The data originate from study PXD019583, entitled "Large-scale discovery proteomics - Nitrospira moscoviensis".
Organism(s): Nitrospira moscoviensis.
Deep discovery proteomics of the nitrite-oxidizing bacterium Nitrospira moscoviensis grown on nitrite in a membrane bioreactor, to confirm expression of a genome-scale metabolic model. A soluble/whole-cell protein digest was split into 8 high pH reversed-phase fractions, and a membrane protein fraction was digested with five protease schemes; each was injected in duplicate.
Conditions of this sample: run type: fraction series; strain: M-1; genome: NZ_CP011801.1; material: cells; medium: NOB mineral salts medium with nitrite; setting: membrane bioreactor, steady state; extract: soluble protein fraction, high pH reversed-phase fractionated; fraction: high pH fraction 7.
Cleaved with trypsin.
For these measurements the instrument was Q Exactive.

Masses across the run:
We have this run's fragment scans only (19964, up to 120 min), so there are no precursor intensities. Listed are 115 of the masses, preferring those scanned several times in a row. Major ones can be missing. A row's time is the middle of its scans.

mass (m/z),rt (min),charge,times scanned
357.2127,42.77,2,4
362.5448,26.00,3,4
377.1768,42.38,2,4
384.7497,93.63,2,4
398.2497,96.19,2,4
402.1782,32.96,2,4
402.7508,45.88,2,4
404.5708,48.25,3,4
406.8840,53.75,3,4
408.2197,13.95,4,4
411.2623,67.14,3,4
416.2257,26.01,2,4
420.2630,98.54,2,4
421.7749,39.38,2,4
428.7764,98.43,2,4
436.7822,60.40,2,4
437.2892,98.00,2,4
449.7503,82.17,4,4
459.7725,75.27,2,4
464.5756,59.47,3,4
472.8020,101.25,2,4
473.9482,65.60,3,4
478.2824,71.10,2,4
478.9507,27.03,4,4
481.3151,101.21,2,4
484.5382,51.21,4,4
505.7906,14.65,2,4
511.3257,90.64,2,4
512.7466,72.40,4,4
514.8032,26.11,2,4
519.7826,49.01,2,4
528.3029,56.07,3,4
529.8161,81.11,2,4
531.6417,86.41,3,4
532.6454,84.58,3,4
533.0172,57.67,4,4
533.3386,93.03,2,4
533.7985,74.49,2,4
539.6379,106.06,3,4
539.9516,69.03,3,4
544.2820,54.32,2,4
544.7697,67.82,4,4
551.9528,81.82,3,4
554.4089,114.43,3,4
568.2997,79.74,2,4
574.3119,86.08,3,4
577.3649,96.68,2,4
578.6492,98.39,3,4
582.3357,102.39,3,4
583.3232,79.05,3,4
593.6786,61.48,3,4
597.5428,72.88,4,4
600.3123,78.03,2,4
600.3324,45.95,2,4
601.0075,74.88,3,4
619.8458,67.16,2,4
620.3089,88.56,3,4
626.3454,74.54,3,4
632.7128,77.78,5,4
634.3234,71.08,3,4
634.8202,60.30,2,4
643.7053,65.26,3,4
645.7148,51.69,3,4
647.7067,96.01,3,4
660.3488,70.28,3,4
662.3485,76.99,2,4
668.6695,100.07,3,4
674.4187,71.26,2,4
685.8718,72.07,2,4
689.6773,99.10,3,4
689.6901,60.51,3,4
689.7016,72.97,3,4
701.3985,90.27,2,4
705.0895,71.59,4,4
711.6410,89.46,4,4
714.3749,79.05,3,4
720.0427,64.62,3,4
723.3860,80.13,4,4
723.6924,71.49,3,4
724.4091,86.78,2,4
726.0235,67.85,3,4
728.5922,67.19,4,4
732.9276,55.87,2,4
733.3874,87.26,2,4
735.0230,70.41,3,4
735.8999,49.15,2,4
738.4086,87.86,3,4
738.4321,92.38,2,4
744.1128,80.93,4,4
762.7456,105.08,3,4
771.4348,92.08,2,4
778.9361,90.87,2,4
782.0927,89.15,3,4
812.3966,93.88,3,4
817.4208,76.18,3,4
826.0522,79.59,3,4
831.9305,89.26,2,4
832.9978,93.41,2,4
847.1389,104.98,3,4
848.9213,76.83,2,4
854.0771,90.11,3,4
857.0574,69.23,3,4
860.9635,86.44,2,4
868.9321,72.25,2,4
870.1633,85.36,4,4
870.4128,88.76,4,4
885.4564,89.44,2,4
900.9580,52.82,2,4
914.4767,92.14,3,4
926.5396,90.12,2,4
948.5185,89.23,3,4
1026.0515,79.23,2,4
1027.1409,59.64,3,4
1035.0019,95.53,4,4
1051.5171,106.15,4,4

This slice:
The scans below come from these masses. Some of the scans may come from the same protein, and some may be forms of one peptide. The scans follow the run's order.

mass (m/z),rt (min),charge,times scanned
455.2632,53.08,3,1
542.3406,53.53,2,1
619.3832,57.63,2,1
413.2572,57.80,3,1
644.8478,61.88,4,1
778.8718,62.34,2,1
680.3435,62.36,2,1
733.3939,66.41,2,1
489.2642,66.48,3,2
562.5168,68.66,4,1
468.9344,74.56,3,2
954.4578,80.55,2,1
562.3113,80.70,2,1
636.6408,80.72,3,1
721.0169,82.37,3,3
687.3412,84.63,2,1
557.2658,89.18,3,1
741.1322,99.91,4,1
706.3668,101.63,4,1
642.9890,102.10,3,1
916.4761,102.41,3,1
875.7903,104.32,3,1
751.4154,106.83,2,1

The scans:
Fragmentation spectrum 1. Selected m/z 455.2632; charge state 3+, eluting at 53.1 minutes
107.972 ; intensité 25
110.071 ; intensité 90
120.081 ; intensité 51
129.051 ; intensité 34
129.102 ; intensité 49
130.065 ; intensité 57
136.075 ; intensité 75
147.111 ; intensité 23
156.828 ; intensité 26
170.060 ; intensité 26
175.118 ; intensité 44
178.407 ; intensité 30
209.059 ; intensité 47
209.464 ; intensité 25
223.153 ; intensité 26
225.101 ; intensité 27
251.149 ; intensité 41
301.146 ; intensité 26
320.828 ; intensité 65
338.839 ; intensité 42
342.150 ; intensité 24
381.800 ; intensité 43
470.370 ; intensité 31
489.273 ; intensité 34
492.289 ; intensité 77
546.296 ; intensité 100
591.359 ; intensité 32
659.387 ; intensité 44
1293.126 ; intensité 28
Match: HIALGVNIGNLSR, confident
Protein: Uncharacterized protein (NITMOv2_3096, A0A0K2GEW6)
Marked peaks: imm H at 110.071 | y(1) at 175.118 | a(2) at 223.153 | b(2) at 251.149 | y(4) at 489.273 | b(5) at 492.289 | y(5) at 546.296 | b(6) at 591.359 | y(6) at 659.387

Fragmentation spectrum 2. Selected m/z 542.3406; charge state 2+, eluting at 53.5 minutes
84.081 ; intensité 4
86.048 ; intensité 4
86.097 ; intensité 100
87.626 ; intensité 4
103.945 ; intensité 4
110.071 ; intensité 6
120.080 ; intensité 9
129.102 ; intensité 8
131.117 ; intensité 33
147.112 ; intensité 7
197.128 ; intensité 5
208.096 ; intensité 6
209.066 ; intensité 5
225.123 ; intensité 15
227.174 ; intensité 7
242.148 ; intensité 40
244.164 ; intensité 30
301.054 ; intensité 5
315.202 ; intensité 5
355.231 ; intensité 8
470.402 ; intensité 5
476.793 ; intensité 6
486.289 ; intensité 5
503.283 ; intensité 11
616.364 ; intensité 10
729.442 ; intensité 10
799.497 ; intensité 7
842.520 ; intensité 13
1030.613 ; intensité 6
Match: LQLLLSTAPK, confident
Protein: DUF5615 domain-containing protein (NITMOv2_1416, A0A0K2GA65)
Marked peaks: imm K-NH3 at 84.081 | imm L/I at 86.097 | y(1)-H2O at 129.102 | y(1) at 147.112 | b(2)-NH3 at 225.123 | int. LL at 227.174 | b(2) at 242.148 | y(2) at 244.164 | y(3) at 315.202 | b(3) at 355.231 | y(9)-H2O^2+ at 476.793 | y(5) at 503.283 | y(6) at 616.364 | y(7) at 729.442 | y(8) at 842.520

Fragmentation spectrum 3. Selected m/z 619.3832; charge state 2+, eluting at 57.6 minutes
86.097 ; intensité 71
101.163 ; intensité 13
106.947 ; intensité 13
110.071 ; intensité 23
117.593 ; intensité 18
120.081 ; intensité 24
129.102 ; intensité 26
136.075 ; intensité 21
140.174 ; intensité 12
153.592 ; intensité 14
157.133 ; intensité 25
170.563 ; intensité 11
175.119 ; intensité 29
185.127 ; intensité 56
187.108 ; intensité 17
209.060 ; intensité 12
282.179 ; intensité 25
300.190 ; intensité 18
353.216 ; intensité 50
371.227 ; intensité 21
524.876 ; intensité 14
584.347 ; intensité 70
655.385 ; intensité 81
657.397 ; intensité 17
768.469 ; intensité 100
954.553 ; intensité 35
Match: LAVSVIAGAPIAR, confident
Protein: Pyrroline-5-carboxylate reductase (proC, A0A0K2G8X8)
Marked peaks: imm L/I at 86.097 | a(2) at 157.133 | y(1) at 175.119 | b(2) at 185.127 | int. VS at 187.108 | int. API at 282.179 | int. SVI at 300.190 | b(4)-H2O at 353.216 | b(4) at 371.227 | y(6) at 584.347 | y(7) at 655.385 | y(8) at 768.469

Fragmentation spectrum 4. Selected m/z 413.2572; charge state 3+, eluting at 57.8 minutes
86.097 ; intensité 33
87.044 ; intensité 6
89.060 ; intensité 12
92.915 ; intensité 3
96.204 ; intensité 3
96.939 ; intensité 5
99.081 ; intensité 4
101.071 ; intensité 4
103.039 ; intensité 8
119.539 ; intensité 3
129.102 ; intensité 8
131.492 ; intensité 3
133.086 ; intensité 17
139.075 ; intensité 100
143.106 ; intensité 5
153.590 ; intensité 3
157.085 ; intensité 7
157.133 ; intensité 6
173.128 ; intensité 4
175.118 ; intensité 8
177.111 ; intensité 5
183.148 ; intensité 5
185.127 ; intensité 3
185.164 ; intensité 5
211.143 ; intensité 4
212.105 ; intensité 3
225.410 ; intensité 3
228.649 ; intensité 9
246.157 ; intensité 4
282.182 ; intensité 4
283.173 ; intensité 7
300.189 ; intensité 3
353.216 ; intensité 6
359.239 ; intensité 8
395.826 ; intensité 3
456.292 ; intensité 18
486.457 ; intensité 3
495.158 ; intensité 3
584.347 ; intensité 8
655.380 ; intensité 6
The same neutral mass as scan 3, at another charge and at about the same time. Recurring here: that scan's b(2), y(1), y(6) and y(7).
Match: LAVSVIAGAPIAR, confident
Protein: Pyrroline-5-carboxylate reductase (proC, A0A0K2G8X8)
Marked peaks: imm L/I at 86.097 | a(2) at 157.133 | y(1) at 175.118 | b(2) at 185.127 | y(4)^2+ at 228.649 | y(2) at 246.157 | int. API at 282.182 | int. SVI at 300.189 | b(4)-H2O at 353.216 | y(3) at 359.239 | y(4) at 456.292 | y(6) at 584.347 | y(7) at 655.380

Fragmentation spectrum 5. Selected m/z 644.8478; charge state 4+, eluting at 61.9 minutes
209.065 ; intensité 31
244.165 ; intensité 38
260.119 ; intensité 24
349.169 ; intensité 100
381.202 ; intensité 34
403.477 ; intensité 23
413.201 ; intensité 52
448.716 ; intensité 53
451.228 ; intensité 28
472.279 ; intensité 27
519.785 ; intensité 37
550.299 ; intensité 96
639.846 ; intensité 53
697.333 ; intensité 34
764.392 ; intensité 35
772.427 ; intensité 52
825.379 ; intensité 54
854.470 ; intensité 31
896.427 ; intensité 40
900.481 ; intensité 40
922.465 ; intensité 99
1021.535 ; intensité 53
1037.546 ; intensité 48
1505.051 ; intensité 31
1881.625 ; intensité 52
Match: LKDQVTSPGGTTIAGLHQLEQGGLR, possible
Protein: Pyrroline-5-carboxylate reductase (proC, A0A0K2G8X8), if the peptide is right
Marked peaks: y(12)^2+ at 639.846 | b(7) at 772.427 | y(17)^2+ at 854.470 | y(8) at 900.481 | y(9) at 1037.546

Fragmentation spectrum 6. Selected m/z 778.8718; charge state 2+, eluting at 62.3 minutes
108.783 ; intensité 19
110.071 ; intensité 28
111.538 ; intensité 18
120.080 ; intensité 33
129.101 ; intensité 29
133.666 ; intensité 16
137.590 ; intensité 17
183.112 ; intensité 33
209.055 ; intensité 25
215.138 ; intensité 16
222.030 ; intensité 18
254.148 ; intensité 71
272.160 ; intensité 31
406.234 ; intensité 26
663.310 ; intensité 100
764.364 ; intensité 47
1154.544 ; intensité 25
Match: LSAMGFSVTPC[Carbamidomethyl]TTGK, probable
Protein: Putative DNA-binding response regulator in two-component system (yfhA, A0A0K2GCF9)
Marked peaks: imm F at 120.080 | y(1)-H2O at 129.101 | b(2)-H2O at 183.112 | b(3)-H2O at 254.148 | b(3) at 272.160 | y(4) at 406.234 | y(6) at 663.310 | y(7) at 764.364 | y(11) at 1154.544

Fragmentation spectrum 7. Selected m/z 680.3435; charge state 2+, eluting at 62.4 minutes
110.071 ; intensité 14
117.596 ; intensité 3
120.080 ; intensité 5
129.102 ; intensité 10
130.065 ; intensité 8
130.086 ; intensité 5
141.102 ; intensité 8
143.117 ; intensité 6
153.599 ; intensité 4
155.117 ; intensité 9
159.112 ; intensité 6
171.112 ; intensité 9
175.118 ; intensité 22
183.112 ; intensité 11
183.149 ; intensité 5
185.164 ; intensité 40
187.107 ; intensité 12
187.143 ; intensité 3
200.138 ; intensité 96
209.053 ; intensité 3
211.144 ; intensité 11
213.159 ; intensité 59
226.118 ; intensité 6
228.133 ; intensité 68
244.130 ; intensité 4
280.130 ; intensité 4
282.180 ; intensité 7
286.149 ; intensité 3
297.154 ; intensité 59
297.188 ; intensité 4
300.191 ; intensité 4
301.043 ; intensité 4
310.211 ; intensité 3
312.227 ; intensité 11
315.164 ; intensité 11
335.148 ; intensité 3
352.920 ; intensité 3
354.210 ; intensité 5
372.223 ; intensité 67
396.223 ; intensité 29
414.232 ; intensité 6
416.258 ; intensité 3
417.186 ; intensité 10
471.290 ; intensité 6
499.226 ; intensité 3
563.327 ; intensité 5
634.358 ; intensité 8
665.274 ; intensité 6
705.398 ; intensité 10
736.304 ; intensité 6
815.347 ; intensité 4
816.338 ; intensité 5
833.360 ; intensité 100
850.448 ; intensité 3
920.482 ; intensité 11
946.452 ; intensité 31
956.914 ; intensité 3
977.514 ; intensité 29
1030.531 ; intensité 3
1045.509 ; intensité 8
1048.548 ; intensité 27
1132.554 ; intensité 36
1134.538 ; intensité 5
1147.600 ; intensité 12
Match: NISVLPAGSWC[Carbamidomethyl]R, confident
Protein: asparagine synthase (glutamine-hydrolyzing) (NITMOv2_3492, A0A0K2GGA1)
Marked peaks: int. SV-CO at 159.112 | y(1) at 175.118 | int. LP-CO at 183.149 | int. SV at 187.107 | a(2) at 200.138 | int. LP at 211.144 | int. PAG at 226.118 | b(2) at 228.133 | int. LPA at 282.180 | b(3)-H2O at 297.154 | int. ISV at 300.191 | int. VLP at 310.211 | b(3) at 315.164 | y(2) at 335.148 | b(4)-H2O at 396.223 | b(4) at 414.232 | y(7)^2+ at 417.186 | int. PAGSW at 499.226 | y(5) at 665.274 | y(7)-H2O at 815.347 | y(7)-NH3 at 816.338 | y(7) at 833.360 | y(8) at 946.452 | y(9) at 1045.509 | y(10) at 1132.554
Further peaks fit a co-eluting peptide: VLVAGSGAAAFLQR/2 at m/z 680.39, with b(2) at 213.159 | b(3) at 312.227 | y(3) at 416.258 | y(4) at 563.327 | y(6) at 705.398 | y(10) at 977.514 | y(11) at 1048.548

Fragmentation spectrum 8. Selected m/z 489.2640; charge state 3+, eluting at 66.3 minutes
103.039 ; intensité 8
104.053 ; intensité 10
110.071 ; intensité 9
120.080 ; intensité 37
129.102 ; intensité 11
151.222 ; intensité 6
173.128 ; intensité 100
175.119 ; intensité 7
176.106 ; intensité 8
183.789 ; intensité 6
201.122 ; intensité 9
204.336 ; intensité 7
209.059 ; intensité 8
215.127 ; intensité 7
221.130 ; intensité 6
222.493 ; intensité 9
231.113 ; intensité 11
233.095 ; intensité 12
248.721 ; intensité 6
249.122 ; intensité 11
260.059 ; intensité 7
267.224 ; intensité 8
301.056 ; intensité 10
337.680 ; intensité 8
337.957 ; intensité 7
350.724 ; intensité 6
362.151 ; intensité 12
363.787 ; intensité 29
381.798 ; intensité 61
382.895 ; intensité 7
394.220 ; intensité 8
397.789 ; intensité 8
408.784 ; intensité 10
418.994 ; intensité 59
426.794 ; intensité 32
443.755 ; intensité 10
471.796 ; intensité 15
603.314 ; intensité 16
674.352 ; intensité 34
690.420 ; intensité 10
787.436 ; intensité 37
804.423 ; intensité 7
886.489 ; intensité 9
Match: SIFTMVLAGGKGER, probable
Protein: Glucose-1-phosphate adenylyltransferase (glgC1, A0A0K2GD78)
Marked peaks: imm M at 104.053 | imm F at 120.080 | a(2) at 173.128 | y(1) at 175.119 | b(2) at 201.122 | y(7)^2+ at 337.680 | y(8)^2+ at 394.220 | y(9)^2+ at 443.755 | y(6) at 603.314 | y(7) at 674.352 | y(8) at 787.436 | y(9) at 886.489

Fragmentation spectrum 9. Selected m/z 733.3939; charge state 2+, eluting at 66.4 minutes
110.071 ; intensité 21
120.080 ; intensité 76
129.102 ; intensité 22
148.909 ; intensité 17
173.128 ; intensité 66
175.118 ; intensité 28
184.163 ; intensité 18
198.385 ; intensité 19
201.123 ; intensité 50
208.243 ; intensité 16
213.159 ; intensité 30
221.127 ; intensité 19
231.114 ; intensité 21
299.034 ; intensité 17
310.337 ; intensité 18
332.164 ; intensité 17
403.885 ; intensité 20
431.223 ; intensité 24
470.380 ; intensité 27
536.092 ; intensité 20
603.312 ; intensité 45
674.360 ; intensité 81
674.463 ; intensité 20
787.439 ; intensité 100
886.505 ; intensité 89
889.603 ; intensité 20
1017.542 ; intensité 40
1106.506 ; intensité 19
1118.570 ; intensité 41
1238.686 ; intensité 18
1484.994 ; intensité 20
The same neutral mass as scan 8, at another charge and at about the same time. The peaks in common include that scan's b(2), y(1), y(6), y(7), y(8) and y(9).
Match: SIFTMVLAGGKGER, confident
Protein: Glucose-1-phosphate adenylyltransferase (glgC1, A0A0K2GD78)
Marked peaks: imm F at 120.080 | a(2) at 173.128 | y(1) at 175.118 | b(2) at 201.123 | int. VL at 213.159 | int. MV at 231.114 | int. TMV at 332.164 | b(4)-H2O at 431.223 | y(6) at 603.312 | y(7) at 674.360 | y(8) at 787.439 | y(9) at 886.505 | y(10) at 1017.542 | y(11) at 1118.570

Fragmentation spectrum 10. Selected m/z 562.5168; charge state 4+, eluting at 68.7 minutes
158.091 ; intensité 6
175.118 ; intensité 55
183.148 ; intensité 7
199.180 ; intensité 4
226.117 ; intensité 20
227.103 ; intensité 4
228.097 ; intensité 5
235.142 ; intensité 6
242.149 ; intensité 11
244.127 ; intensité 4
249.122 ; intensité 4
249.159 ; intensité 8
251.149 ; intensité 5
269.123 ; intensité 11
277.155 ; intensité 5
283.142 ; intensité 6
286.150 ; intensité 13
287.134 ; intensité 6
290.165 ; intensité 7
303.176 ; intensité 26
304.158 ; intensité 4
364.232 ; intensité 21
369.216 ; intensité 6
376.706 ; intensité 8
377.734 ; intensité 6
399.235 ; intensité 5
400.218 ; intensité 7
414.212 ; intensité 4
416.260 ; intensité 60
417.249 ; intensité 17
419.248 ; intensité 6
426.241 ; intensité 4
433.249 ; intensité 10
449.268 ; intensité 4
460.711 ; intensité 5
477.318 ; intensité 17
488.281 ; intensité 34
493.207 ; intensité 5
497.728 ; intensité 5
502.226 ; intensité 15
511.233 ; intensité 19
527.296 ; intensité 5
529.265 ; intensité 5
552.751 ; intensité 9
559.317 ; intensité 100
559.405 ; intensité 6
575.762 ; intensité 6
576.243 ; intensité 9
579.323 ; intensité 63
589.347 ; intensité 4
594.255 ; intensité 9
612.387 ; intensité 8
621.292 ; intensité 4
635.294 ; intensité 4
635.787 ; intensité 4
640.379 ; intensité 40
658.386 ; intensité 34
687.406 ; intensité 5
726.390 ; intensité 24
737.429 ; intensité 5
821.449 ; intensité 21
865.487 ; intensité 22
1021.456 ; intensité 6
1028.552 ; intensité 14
Match: unassigned

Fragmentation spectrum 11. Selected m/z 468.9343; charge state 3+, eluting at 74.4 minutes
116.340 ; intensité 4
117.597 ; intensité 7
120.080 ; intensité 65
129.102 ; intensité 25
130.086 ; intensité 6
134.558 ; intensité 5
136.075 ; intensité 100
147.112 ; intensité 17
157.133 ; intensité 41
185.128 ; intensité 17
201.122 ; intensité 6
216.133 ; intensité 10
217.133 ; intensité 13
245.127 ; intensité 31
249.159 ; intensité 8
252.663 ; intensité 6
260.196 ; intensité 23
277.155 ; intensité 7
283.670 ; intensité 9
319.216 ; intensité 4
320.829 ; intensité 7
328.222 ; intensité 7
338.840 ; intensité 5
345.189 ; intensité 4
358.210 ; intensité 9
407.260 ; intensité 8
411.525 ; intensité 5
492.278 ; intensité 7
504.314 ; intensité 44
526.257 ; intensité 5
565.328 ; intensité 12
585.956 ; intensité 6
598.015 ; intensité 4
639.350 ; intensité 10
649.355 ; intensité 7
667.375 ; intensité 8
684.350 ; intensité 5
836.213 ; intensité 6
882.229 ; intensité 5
Match: SKYIFVYPFLK, confident
Protein: Chlorite dismutase (cld2, A0A0K2GDB5)
Marked peaks: imm F at 120.080 | y(1)-H2O at 129.102 | y(1)-NH3 at 130.086 | imm Y at 136.075 | y(1) at 147.112 | b(2) at 216.133 | int. PF-CO at 217.133 | int. PF at 245.127 | int. YI-CO at 249.159 | y(4)^2+ at 252.663 | y(2) at 260.196 | int. YI at 277.155 | int. PFL at 358.210 | y(3) at 407.260 | b(4) at 492.278 | y(4) at 504.314 | b(5) at 639.350 | y(5) at 667.375

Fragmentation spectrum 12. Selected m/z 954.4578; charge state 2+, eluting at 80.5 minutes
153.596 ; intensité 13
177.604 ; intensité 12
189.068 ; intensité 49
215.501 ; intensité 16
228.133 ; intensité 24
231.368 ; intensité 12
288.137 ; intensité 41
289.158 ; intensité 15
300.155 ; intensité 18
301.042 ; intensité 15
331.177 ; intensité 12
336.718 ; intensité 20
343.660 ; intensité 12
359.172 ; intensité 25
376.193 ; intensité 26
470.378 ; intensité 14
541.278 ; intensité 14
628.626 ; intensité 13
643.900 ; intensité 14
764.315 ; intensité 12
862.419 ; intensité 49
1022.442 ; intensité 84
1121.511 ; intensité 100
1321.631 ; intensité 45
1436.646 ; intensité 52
Match: MGVALDSIVC[Carbamidomethyl]GGC[Carbamidomethyl]IVSGGR, confident
Protein: Glucose-1-phosphate adenylyltransferase (glgC1, A0A0K2GD78)
Marked peaks: b(2) at 189.068 | int. GVA at 228.133 | b(3) at 288.137 | y(3) at 289.158 | int. ALD at 300.155 | a(4) at 331.177 | b(4) at 359.172 | y(4) at 376.193 | y(9) at 862.419 | y(10) at 1022.442 | y(11) at 1121.511 | y(13) at 1321.631 | y(14) at 1436.646

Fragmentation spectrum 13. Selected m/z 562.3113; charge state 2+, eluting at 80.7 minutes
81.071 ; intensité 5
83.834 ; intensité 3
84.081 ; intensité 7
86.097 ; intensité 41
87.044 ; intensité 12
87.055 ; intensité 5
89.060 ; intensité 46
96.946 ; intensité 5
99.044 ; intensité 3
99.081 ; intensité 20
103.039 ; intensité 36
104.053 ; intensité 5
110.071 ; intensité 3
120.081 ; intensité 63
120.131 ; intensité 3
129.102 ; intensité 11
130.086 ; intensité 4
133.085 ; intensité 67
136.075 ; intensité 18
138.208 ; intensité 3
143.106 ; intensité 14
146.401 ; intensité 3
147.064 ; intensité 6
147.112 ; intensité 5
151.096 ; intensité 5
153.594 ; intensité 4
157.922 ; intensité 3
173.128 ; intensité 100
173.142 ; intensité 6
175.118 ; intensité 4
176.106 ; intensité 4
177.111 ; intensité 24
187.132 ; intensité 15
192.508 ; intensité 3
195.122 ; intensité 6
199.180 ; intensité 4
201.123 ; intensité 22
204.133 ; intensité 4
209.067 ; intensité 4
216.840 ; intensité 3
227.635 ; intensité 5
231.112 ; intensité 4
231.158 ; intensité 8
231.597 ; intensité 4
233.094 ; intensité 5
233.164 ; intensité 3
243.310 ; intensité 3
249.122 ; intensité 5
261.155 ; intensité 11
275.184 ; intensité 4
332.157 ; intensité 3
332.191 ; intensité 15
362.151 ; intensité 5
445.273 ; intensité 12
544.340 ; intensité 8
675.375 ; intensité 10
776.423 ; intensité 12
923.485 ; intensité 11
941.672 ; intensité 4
Compared with scan 8, this peptide measures about 342.16 Da lighter. Shared peaks include that scan's b(2). Shifted by that mass: that scan's y(6) to 261.155 (y(3) here), y(7) to 332.191 (y(4) here), y(8) to 445.273 (y(5) here), y(9) to 544.340 (y(6) here).
Match: SIFTMVLAGGK, confident
Protein: Glucose-1-phosphate adenylyltransferase (glgC1, A0A0K2GD78)
Marked peaks: imm K-NH3 at 84.081 | imm L/I at 86.097 | imm M at 104.053 | imm F at 120.081 | y(1)-H2O at 129.102 | y(1)-NH3 at 130.086 | y(1) at 147.112 | a(2) at 173.128 | b(2) at 201.123 | y(2) at 204.133 | int. FT-H2O at 231.112 | int. TM at 233.094 | int. FT at 249.122 | y(3) at 261.155 | y(4) at 332.191 | y(5) at 445.273 | y(6) at 544.340 | y(7) at 675.375 | y(8) at 776.423 | y(9) at 923.485

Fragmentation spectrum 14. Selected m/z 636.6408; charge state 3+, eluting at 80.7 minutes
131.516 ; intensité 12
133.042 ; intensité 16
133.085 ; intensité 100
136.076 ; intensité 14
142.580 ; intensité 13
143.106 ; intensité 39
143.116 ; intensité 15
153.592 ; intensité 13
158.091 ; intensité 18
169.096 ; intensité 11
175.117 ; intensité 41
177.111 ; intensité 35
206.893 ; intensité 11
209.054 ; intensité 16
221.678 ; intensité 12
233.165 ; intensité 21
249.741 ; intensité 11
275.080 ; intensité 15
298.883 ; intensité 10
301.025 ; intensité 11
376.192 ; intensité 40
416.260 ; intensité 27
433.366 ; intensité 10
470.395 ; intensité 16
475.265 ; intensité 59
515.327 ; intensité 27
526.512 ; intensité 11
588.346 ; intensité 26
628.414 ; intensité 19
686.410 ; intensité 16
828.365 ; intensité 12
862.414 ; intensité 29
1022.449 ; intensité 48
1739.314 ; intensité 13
The same neutral mass as scan 12, at another charge and at about the same time. Shared peaks include scan 12's y(4), y(9) and y(10).
Match: MGVALDSIVC[Carbamidomethyl]GGC[Carbamidomethyl]IVSGGR, probable
Protein: Glucose-1-phosphate adenylyltransferase (glgC1, A0A0K2GD78)
Marked peaks: imm C(cam) at 133.042 | y(1)-NH3 at 158.091 | y(1) at 175.117 | int. C[Carbamidomethyl]GG at 275.080 | y(4) at 376.192 | y(5) at 475.265 | y(6) at 588.346 | y(9) at 862.414 | y(10) at 1022.449

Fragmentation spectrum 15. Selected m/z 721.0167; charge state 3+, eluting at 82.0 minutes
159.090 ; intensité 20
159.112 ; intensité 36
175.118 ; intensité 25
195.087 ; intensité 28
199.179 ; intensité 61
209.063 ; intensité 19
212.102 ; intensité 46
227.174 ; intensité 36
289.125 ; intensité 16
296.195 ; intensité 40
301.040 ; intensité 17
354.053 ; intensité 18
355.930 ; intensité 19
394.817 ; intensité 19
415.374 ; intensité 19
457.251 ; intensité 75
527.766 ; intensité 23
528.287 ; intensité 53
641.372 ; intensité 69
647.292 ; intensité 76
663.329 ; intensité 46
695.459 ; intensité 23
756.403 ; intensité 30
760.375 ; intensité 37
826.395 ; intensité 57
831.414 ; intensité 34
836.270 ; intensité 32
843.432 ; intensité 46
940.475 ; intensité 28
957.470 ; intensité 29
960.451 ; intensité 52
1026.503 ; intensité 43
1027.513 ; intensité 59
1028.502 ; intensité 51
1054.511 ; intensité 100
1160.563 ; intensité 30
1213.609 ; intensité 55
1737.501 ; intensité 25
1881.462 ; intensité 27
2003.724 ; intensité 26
Match: HGFSAFLAEFPNSDLAPNAR, confident
Protein: Putative Tol-Pal system protein YbgF (Modular protein) (NITMOv2_3694, A0A0K2GGL8)
Marked peaks: y(1) at 175.118 | b(2) at 195.087 | int. PN at 212.102 | y(4) at 457.251 | y(10)^2+ at 527.766 | y(5) at 528.287 | y(6) at 641.372 | b(6) at 647.292 | y(7) at 756.403 | b(7) at 760.375 | y(8)-NH3 at 826.395 | b(8) at 831.414 | y(8) at 843.432 | y(9) at 957.470 | b(9) at 960.451

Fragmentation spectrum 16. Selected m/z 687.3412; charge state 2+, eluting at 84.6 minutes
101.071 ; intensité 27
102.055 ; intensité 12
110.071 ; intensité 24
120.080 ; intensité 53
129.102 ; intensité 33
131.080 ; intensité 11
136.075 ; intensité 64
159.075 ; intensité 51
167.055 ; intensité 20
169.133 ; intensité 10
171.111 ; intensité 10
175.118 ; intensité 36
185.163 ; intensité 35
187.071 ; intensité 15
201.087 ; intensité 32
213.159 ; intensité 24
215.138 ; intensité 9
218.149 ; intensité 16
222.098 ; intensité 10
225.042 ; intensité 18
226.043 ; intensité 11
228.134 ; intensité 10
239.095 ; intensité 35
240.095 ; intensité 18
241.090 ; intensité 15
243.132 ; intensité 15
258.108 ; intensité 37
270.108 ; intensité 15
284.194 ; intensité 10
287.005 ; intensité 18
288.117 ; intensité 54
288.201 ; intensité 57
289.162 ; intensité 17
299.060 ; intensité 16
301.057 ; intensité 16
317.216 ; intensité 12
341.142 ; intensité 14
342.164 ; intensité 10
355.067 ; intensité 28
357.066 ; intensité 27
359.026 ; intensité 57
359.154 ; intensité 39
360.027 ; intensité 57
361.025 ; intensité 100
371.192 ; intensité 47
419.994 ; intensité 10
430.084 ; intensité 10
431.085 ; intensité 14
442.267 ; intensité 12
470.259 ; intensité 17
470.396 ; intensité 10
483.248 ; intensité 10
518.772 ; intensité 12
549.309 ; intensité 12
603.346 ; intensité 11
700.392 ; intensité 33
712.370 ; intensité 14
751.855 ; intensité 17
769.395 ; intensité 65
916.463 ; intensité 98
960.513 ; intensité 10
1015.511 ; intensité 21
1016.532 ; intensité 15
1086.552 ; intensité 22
Match: TGEAVFGYLFNR, confident
Protein: Uncharacterized protein (NITMOv2_0729, A0A0K2G8A3)
Marked peaks: imm E at 102.055 | imm F at 120.080 | a(2) at 131.080 | imm Y at 136.075 | b(2) at 159.075 | y(1) at 175.118 | int. GEA-H2O at 240.095 | int. GEA at 258.108 | b(3)-H2O at 270.108 | b(3) at 288.117 | y(2) at 289.162 | b(4)-H2O at 341.142 | b(4) at 359.154 | y(4) at 549.309 | y(5) at 712.370 | y(6) at 769.395 | y(7) at 916.463

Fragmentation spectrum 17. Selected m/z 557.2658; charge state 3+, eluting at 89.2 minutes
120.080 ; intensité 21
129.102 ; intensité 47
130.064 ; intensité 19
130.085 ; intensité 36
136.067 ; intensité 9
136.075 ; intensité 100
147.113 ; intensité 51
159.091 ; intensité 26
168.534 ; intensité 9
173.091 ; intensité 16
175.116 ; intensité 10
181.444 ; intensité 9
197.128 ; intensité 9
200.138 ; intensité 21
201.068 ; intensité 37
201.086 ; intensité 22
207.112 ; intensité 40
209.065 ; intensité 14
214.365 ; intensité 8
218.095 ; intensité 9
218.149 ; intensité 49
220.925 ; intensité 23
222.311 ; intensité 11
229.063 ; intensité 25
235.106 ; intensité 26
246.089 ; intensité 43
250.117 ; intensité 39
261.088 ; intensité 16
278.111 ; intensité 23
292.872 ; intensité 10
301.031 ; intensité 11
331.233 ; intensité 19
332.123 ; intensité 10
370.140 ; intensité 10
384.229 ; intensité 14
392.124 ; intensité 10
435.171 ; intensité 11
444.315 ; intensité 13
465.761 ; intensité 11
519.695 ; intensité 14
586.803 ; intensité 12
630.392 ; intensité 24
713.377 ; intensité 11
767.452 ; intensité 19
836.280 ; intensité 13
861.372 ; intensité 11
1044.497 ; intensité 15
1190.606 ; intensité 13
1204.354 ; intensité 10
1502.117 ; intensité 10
Match: MNYAEMYHWLLAK, confident
Protein: Glucose-1-phosphate adenylyltransferase (glgC1, A0A0K2GD78)
Marked peaks: y(1)-H2O at 129.102 | y(1)-NH3 at 130.085 | imm Y at 136.075 | y(1) at 147.113 | imm W at 159.091 | int. AE-CO at 173.091 | y(2)-H2O at 200.138 | int. AE at 201.086 | int. YA-CO at 207.112 | a(2) at 218.095 | y(2) at 218.149 | b(2)-NH3 at 229.063 | int. YA at 235.106 | b(2) at 246.089 | int. NY-CO at 250.117 | int. EM at 261.088 | int. NY at 278.111 | y(3) at 331.233 | y(6)^2+ at 384.229 | b(3)-NH3 at 392.124 | y(4) at 444.315 | y(7)^2+ at 465.761 | y(9)-H2O^2+ at 586.803 | y(5) at 630.392 | y(6) at 767.452 | y(9) at 1190.606

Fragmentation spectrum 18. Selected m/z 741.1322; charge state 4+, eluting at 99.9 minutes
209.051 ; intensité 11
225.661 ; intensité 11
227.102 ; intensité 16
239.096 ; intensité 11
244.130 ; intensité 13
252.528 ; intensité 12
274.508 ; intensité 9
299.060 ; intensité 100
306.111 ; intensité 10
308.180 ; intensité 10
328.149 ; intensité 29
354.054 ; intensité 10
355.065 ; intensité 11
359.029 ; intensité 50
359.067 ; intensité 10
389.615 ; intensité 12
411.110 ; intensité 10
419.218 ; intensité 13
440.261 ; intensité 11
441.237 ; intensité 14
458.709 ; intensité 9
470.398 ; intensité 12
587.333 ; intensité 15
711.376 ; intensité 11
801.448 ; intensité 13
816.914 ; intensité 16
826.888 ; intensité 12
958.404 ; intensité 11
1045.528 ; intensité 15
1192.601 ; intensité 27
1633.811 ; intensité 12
Match: SKGPFVALNC[Carbamidomethyl]AAIPETLFESELFGHVK, possible
Protein: Putative DNA-binding response regulator in two-component system (yfhA, A0A0K2GCF9), if the peptide is right
Marked peaks: y(4) at 440.261 | y(5) at 587.333 | y(14)^2+ at 816.914 | y(9) at 1045.528 | y(10) at 1192.601

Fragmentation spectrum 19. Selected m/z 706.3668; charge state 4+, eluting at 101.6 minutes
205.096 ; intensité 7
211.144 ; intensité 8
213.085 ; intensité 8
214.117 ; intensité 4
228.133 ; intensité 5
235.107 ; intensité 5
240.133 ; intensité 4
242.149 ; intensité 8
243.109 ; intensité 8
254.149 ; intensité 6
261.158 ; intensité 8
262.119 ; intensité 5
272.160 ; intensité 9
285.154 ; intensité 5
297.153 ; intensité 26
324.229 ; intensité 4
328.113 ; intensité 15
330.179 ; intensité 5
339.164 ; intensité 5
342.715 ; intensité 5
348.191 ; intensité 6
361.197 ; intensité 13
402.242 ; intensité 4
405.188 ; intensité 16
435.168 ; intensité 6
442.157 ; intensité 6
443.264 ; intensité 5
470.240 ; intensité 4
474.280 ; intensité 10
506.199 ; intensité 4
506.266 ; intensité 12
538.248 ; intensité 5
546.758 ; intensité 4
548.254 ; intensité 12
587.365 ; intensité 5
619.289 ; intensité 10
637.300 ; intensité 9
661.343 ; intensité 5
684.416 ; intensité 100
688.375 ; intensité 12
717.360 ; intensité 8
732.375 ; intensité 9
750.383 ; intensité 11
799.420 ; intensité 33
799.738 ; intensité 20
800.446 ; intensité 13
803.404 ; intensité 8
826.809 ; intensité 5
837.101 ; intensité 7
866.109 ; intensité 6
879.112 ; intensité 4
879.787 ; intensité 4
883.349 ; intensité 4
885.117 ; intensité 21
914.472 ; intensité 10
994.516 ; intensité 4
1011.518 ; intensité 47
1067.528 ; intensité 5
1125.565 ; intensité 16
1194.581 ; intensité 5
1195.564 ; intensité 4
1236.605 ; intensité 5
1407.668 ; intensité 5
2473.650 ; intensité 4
Match: unidentified

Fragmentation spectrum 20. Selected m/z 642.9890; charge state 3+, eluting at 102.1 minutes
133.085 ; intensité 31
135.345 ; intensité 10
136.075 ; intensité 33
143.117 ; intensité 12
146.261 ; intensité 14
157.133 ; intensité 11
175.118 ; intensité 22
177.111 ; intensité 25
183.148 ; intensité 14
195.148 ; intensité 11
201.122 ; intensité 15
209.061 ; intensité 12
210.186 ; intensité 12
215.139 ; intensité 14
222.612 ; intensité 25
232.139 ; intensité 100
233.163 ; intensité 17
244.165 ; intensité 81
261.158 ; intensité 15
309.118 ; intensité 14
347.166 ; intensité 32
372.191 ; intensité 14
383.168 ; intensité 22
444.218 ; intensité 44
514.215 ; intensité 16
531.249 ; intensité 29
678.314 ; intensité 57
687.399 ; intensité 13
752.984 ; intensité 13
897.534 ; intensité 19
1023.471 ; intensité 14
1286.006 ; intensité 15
Match: IFGLENEYGLIFSPN[Deamidated]GR, confident
Protein: Pup--protein ligase (pafA, A0A0K2GG80)
Marked peaks: imm Y at 136.075 | y(1) at 175.118 | y(4)^2+ at 222.612 | y(2) at 232.139 | a(2) at 233.163 | b(2) at 261.158 | y(3) at 347.166 | y(4) at 444.218 | y(5) at 531.249 | y(6) at 678.314 | b(9) at 1023.471

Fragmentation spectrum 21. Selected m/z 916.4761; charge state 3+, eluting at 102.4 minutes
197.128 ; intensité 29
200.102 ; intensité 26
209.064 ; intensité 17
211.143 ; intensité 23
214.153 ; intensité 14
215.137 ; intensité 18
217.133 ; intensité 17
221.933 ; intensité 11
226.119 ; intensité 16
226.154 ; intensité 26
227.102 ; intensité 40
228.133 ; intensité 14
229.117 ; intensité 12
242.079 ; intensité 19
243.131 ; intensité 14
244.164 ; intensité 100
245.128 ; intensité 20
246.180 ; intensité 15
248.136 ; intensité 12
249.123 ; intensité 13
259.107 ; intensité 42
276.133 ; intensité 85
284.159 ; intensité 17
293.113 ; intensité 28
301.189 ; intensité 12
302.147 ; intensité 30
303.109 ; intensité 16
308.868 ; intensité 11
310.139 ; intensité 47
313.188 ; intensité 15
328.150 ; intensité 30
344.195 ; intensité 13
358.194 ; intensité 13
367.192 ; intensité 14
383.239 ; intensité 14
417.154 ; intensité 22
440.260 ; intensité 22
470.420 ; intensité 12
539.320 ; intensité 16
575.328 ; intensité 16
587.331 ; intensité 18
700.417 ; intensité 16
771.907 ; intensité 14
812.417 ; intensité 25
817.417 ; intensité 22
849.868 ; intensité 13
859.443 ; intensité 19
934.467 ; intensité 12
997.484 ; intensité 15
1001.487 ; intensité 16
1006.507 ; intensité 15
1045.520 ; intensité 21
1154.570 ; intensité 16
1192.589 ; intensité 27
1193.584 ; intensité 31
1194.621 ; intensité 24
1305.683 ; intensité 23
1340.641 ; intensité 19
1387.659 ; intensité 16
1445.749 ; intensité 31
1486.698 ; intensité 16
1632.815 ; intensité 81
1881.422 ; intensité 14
Match: GPFVALNC[Carbamidomethyl]AAIPETLFESELFGHVK picked at isotope +1, probable
Protein: Putative DNA-binding response regulator in two-component system (yfhA, A0A0K2GCF9)
Marked peaks: y(2) at 246.180 | b(3) at 302.147 | int. C[Carbamidomethyl]AA at 303.109 | int. PET-H2O at 310.139 | int. PET at 328.150 | int. PFV at 344.195 | y(3) at 383.239 | int. NC[Carbamidomethyl]AA at 417.154 | y(4) at 440.260 | y(5) at 587.331 | y(6) at 700.417 | y(7)-NH3 at 812.417 | b(10) at 1001.487 | y(9) at 1045.520 | y(10) at 1192.589 | y(10) M+1 at 1193.584 | b(12)-NH3 at 1194.621 | y(11) at 1305.683 | b(13) at 1340.641 | y(14) at 1632.815

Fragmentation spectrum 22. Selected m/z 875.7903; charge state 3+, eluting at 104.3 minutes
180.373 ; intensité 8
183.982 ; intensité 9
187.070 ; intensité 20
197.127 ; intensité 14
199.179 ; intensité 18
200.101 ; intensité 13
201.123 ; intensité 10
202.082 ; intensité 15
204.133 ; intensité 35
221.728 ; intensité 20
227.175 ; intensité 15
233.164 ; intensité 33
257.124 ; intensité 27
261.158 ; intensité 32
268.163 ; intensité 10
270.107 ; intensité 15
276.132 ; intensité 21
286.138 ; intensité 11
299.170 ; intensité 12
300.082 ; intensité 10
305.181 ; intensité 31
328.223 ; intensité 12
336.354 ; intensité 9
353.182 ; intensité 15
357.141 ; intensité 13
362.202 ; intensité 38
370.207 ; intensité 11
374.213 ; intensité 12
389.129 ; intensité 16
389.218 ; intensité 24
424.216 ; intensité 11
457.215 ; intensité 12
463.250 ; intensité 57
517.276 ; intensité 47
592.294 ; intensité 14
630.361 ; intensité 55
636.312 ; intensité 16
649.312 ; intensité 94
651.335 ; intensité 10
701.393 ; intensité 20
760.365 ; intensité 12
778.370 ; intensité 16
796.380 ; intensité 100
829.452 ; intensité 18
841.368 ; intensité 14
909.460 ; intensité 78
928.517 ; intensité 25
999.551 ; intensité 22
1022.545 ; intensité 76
Match: LFQQIAQVADSDATILLFGETGTGK picked at isotope +2, confident
Protein: Putative DNA-binding response regulator in two-component system (yfhA, A0A0K2GCF9)
Marked peaks: int. AD at 187.070 | int. IL-CO at 199.179 | int. AQ at 200.101 | y(2) at 204.133 | int. IL at 227.175 | a(2) at 233.164 | int. QQ at 257.124 | b(2) at 261.158 | int. FQ at 276.132 | int. VAD at 286.138 | int. AQV at 299.170 | y(3) at 305.181 | int. TIL at 328.223 | y(4) at 362.202 | int. QQI at 370.207 | int. ADSD at 389.129 | b(3) at 389.218 | y(5) at 463.250 | b(4) at 517.276 | y(6) at 592.294 | b(5) at 630.361 | y(7) at 649.312 | b(6) at 701.393 | y(8)-H2O at 778.370 | y(8) at 796.380 | b(7) at 829.452 | y(9) at 909.460 | b(8) at 928.517 | b(9) at 999.551 | y(10) at 1022.545

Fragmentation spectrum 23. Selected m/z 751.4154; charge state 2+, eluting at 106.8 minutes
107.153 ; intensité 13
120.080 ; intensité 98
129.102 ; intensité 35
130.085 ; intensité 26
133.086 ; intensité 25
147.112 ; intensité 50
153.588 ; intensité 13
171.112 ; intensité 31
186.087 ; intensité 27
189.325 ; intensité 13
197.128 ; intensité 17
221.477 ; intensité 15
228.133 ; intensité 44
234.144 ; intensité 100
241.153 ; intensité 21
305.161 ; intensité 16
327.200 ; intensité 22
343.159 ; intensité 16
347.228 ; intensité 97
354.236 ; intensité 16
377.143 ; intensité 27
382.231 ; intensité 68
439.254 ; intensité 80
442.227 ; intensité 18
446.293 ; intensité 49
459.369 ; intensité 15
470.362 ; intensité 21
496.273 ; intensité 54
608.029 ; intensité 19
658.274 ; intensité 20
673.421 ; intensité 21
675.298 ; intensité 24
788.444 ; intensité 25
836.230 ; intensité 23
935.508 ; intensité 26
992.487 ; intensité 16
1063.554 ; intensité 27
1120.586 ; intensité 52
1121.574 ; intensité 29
Match: no reliable match

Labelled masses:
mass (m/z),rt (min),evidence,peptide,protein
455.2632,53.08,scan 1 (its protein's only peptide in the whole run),HIALGVNIGNLSR,Uncharacterized protein (A0A0K2GEW6) (rests on one peptide)
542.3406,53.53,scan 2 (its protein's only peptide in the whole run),LQLLLSTAPK,DUF5615 domain-containing protein (A0A0K2GA65) (rests on one peptide)
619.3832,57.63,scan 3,LAVSVIAGAPIAR,proC
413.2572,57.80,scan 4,LAVSVIAGAPIAR,proC
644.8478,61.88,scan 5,LKDQVTSPGGTTIAGLHQLEQGGLR (uncertain),"proC, if the peptide is right"
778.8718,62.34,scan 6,LSAMGFSVTPC[Carbamidomethyl]TTGK,yfhA
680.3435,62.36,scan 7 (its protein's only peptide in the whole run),NISVLPAGSWC[Carbamidomethyl]R,asparagine synthase (glutamine-hydrolyzing) (A0A0K2GGA1) (rests on one peptide)
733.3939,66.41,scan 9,SIFTMVLAGGKGER,glgC1
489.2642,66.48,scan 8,SIFTMVLAGGKGER,glgC1
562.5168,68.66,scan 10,unassigned,-
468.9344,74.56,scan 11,SKYIFVYPFLK,cld2
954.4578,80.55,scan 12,MGVALDSIVC[Carbamidomethyl]GGC[Carbamidomethyl]IVSGGR,glgC1
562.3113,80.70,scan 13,SIFTMVLAGGK,glgC1
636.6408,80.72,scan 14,MGVALDSIVC[Carbamidomethyl]GGC[Carbamidomethyl]IVSGGR,glgC1
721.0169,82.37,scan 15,HGFSAFLAEFPNSDLAPNAR,Putative Tol-Pal system protein YbgF (Modular protein) (A0A0K2GGL8)
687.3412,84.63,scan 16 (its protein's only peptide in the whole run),TGEAVFGYLFNR,Uncharacterized protein (A0A0K2G8A3) (rests on one peptide)
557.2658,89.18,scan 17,MNYAEMYHWLLAK,glgC1
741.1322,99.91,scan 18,SKGPFVALNC[Carbamidomethyl]AAIPETLFESELFGHVK (uncertain),"yfhA, if the peptide is right"
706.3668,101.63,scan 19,unassigned,-
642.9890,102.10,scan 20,IFGLENEYGLIFSPN[Deamidated]GR,pafA
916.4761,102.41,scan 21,GPFVALNC[Carbamidomethyl]AAIPETLFESELFGHVK picked at isotope +1,yfhA
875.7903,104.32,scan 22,LFQQIAQVADSDATILLFGETGTGK picked at isotope +2,yfhA
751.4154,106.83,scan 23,unassigned,-

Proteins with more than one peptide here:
- Scans 6, 21 and 22: 3 peptides of Putative DNA-binding response regulator in two-component system (yfhA, A0A0K2GCF9). These scans cover residues 23-37, 154-178 and 194-218 of its 474 residues. Scan 18 may belong here too.
- Scans 8, 9, 12, 13, 14 and 17: 4 peptides of Glucose-1-phosphate adenylyltransferase (glgC1, A0A0K2GD78). These scans cover residues 3-16, 130-142 and 307-325 of its 412 residues.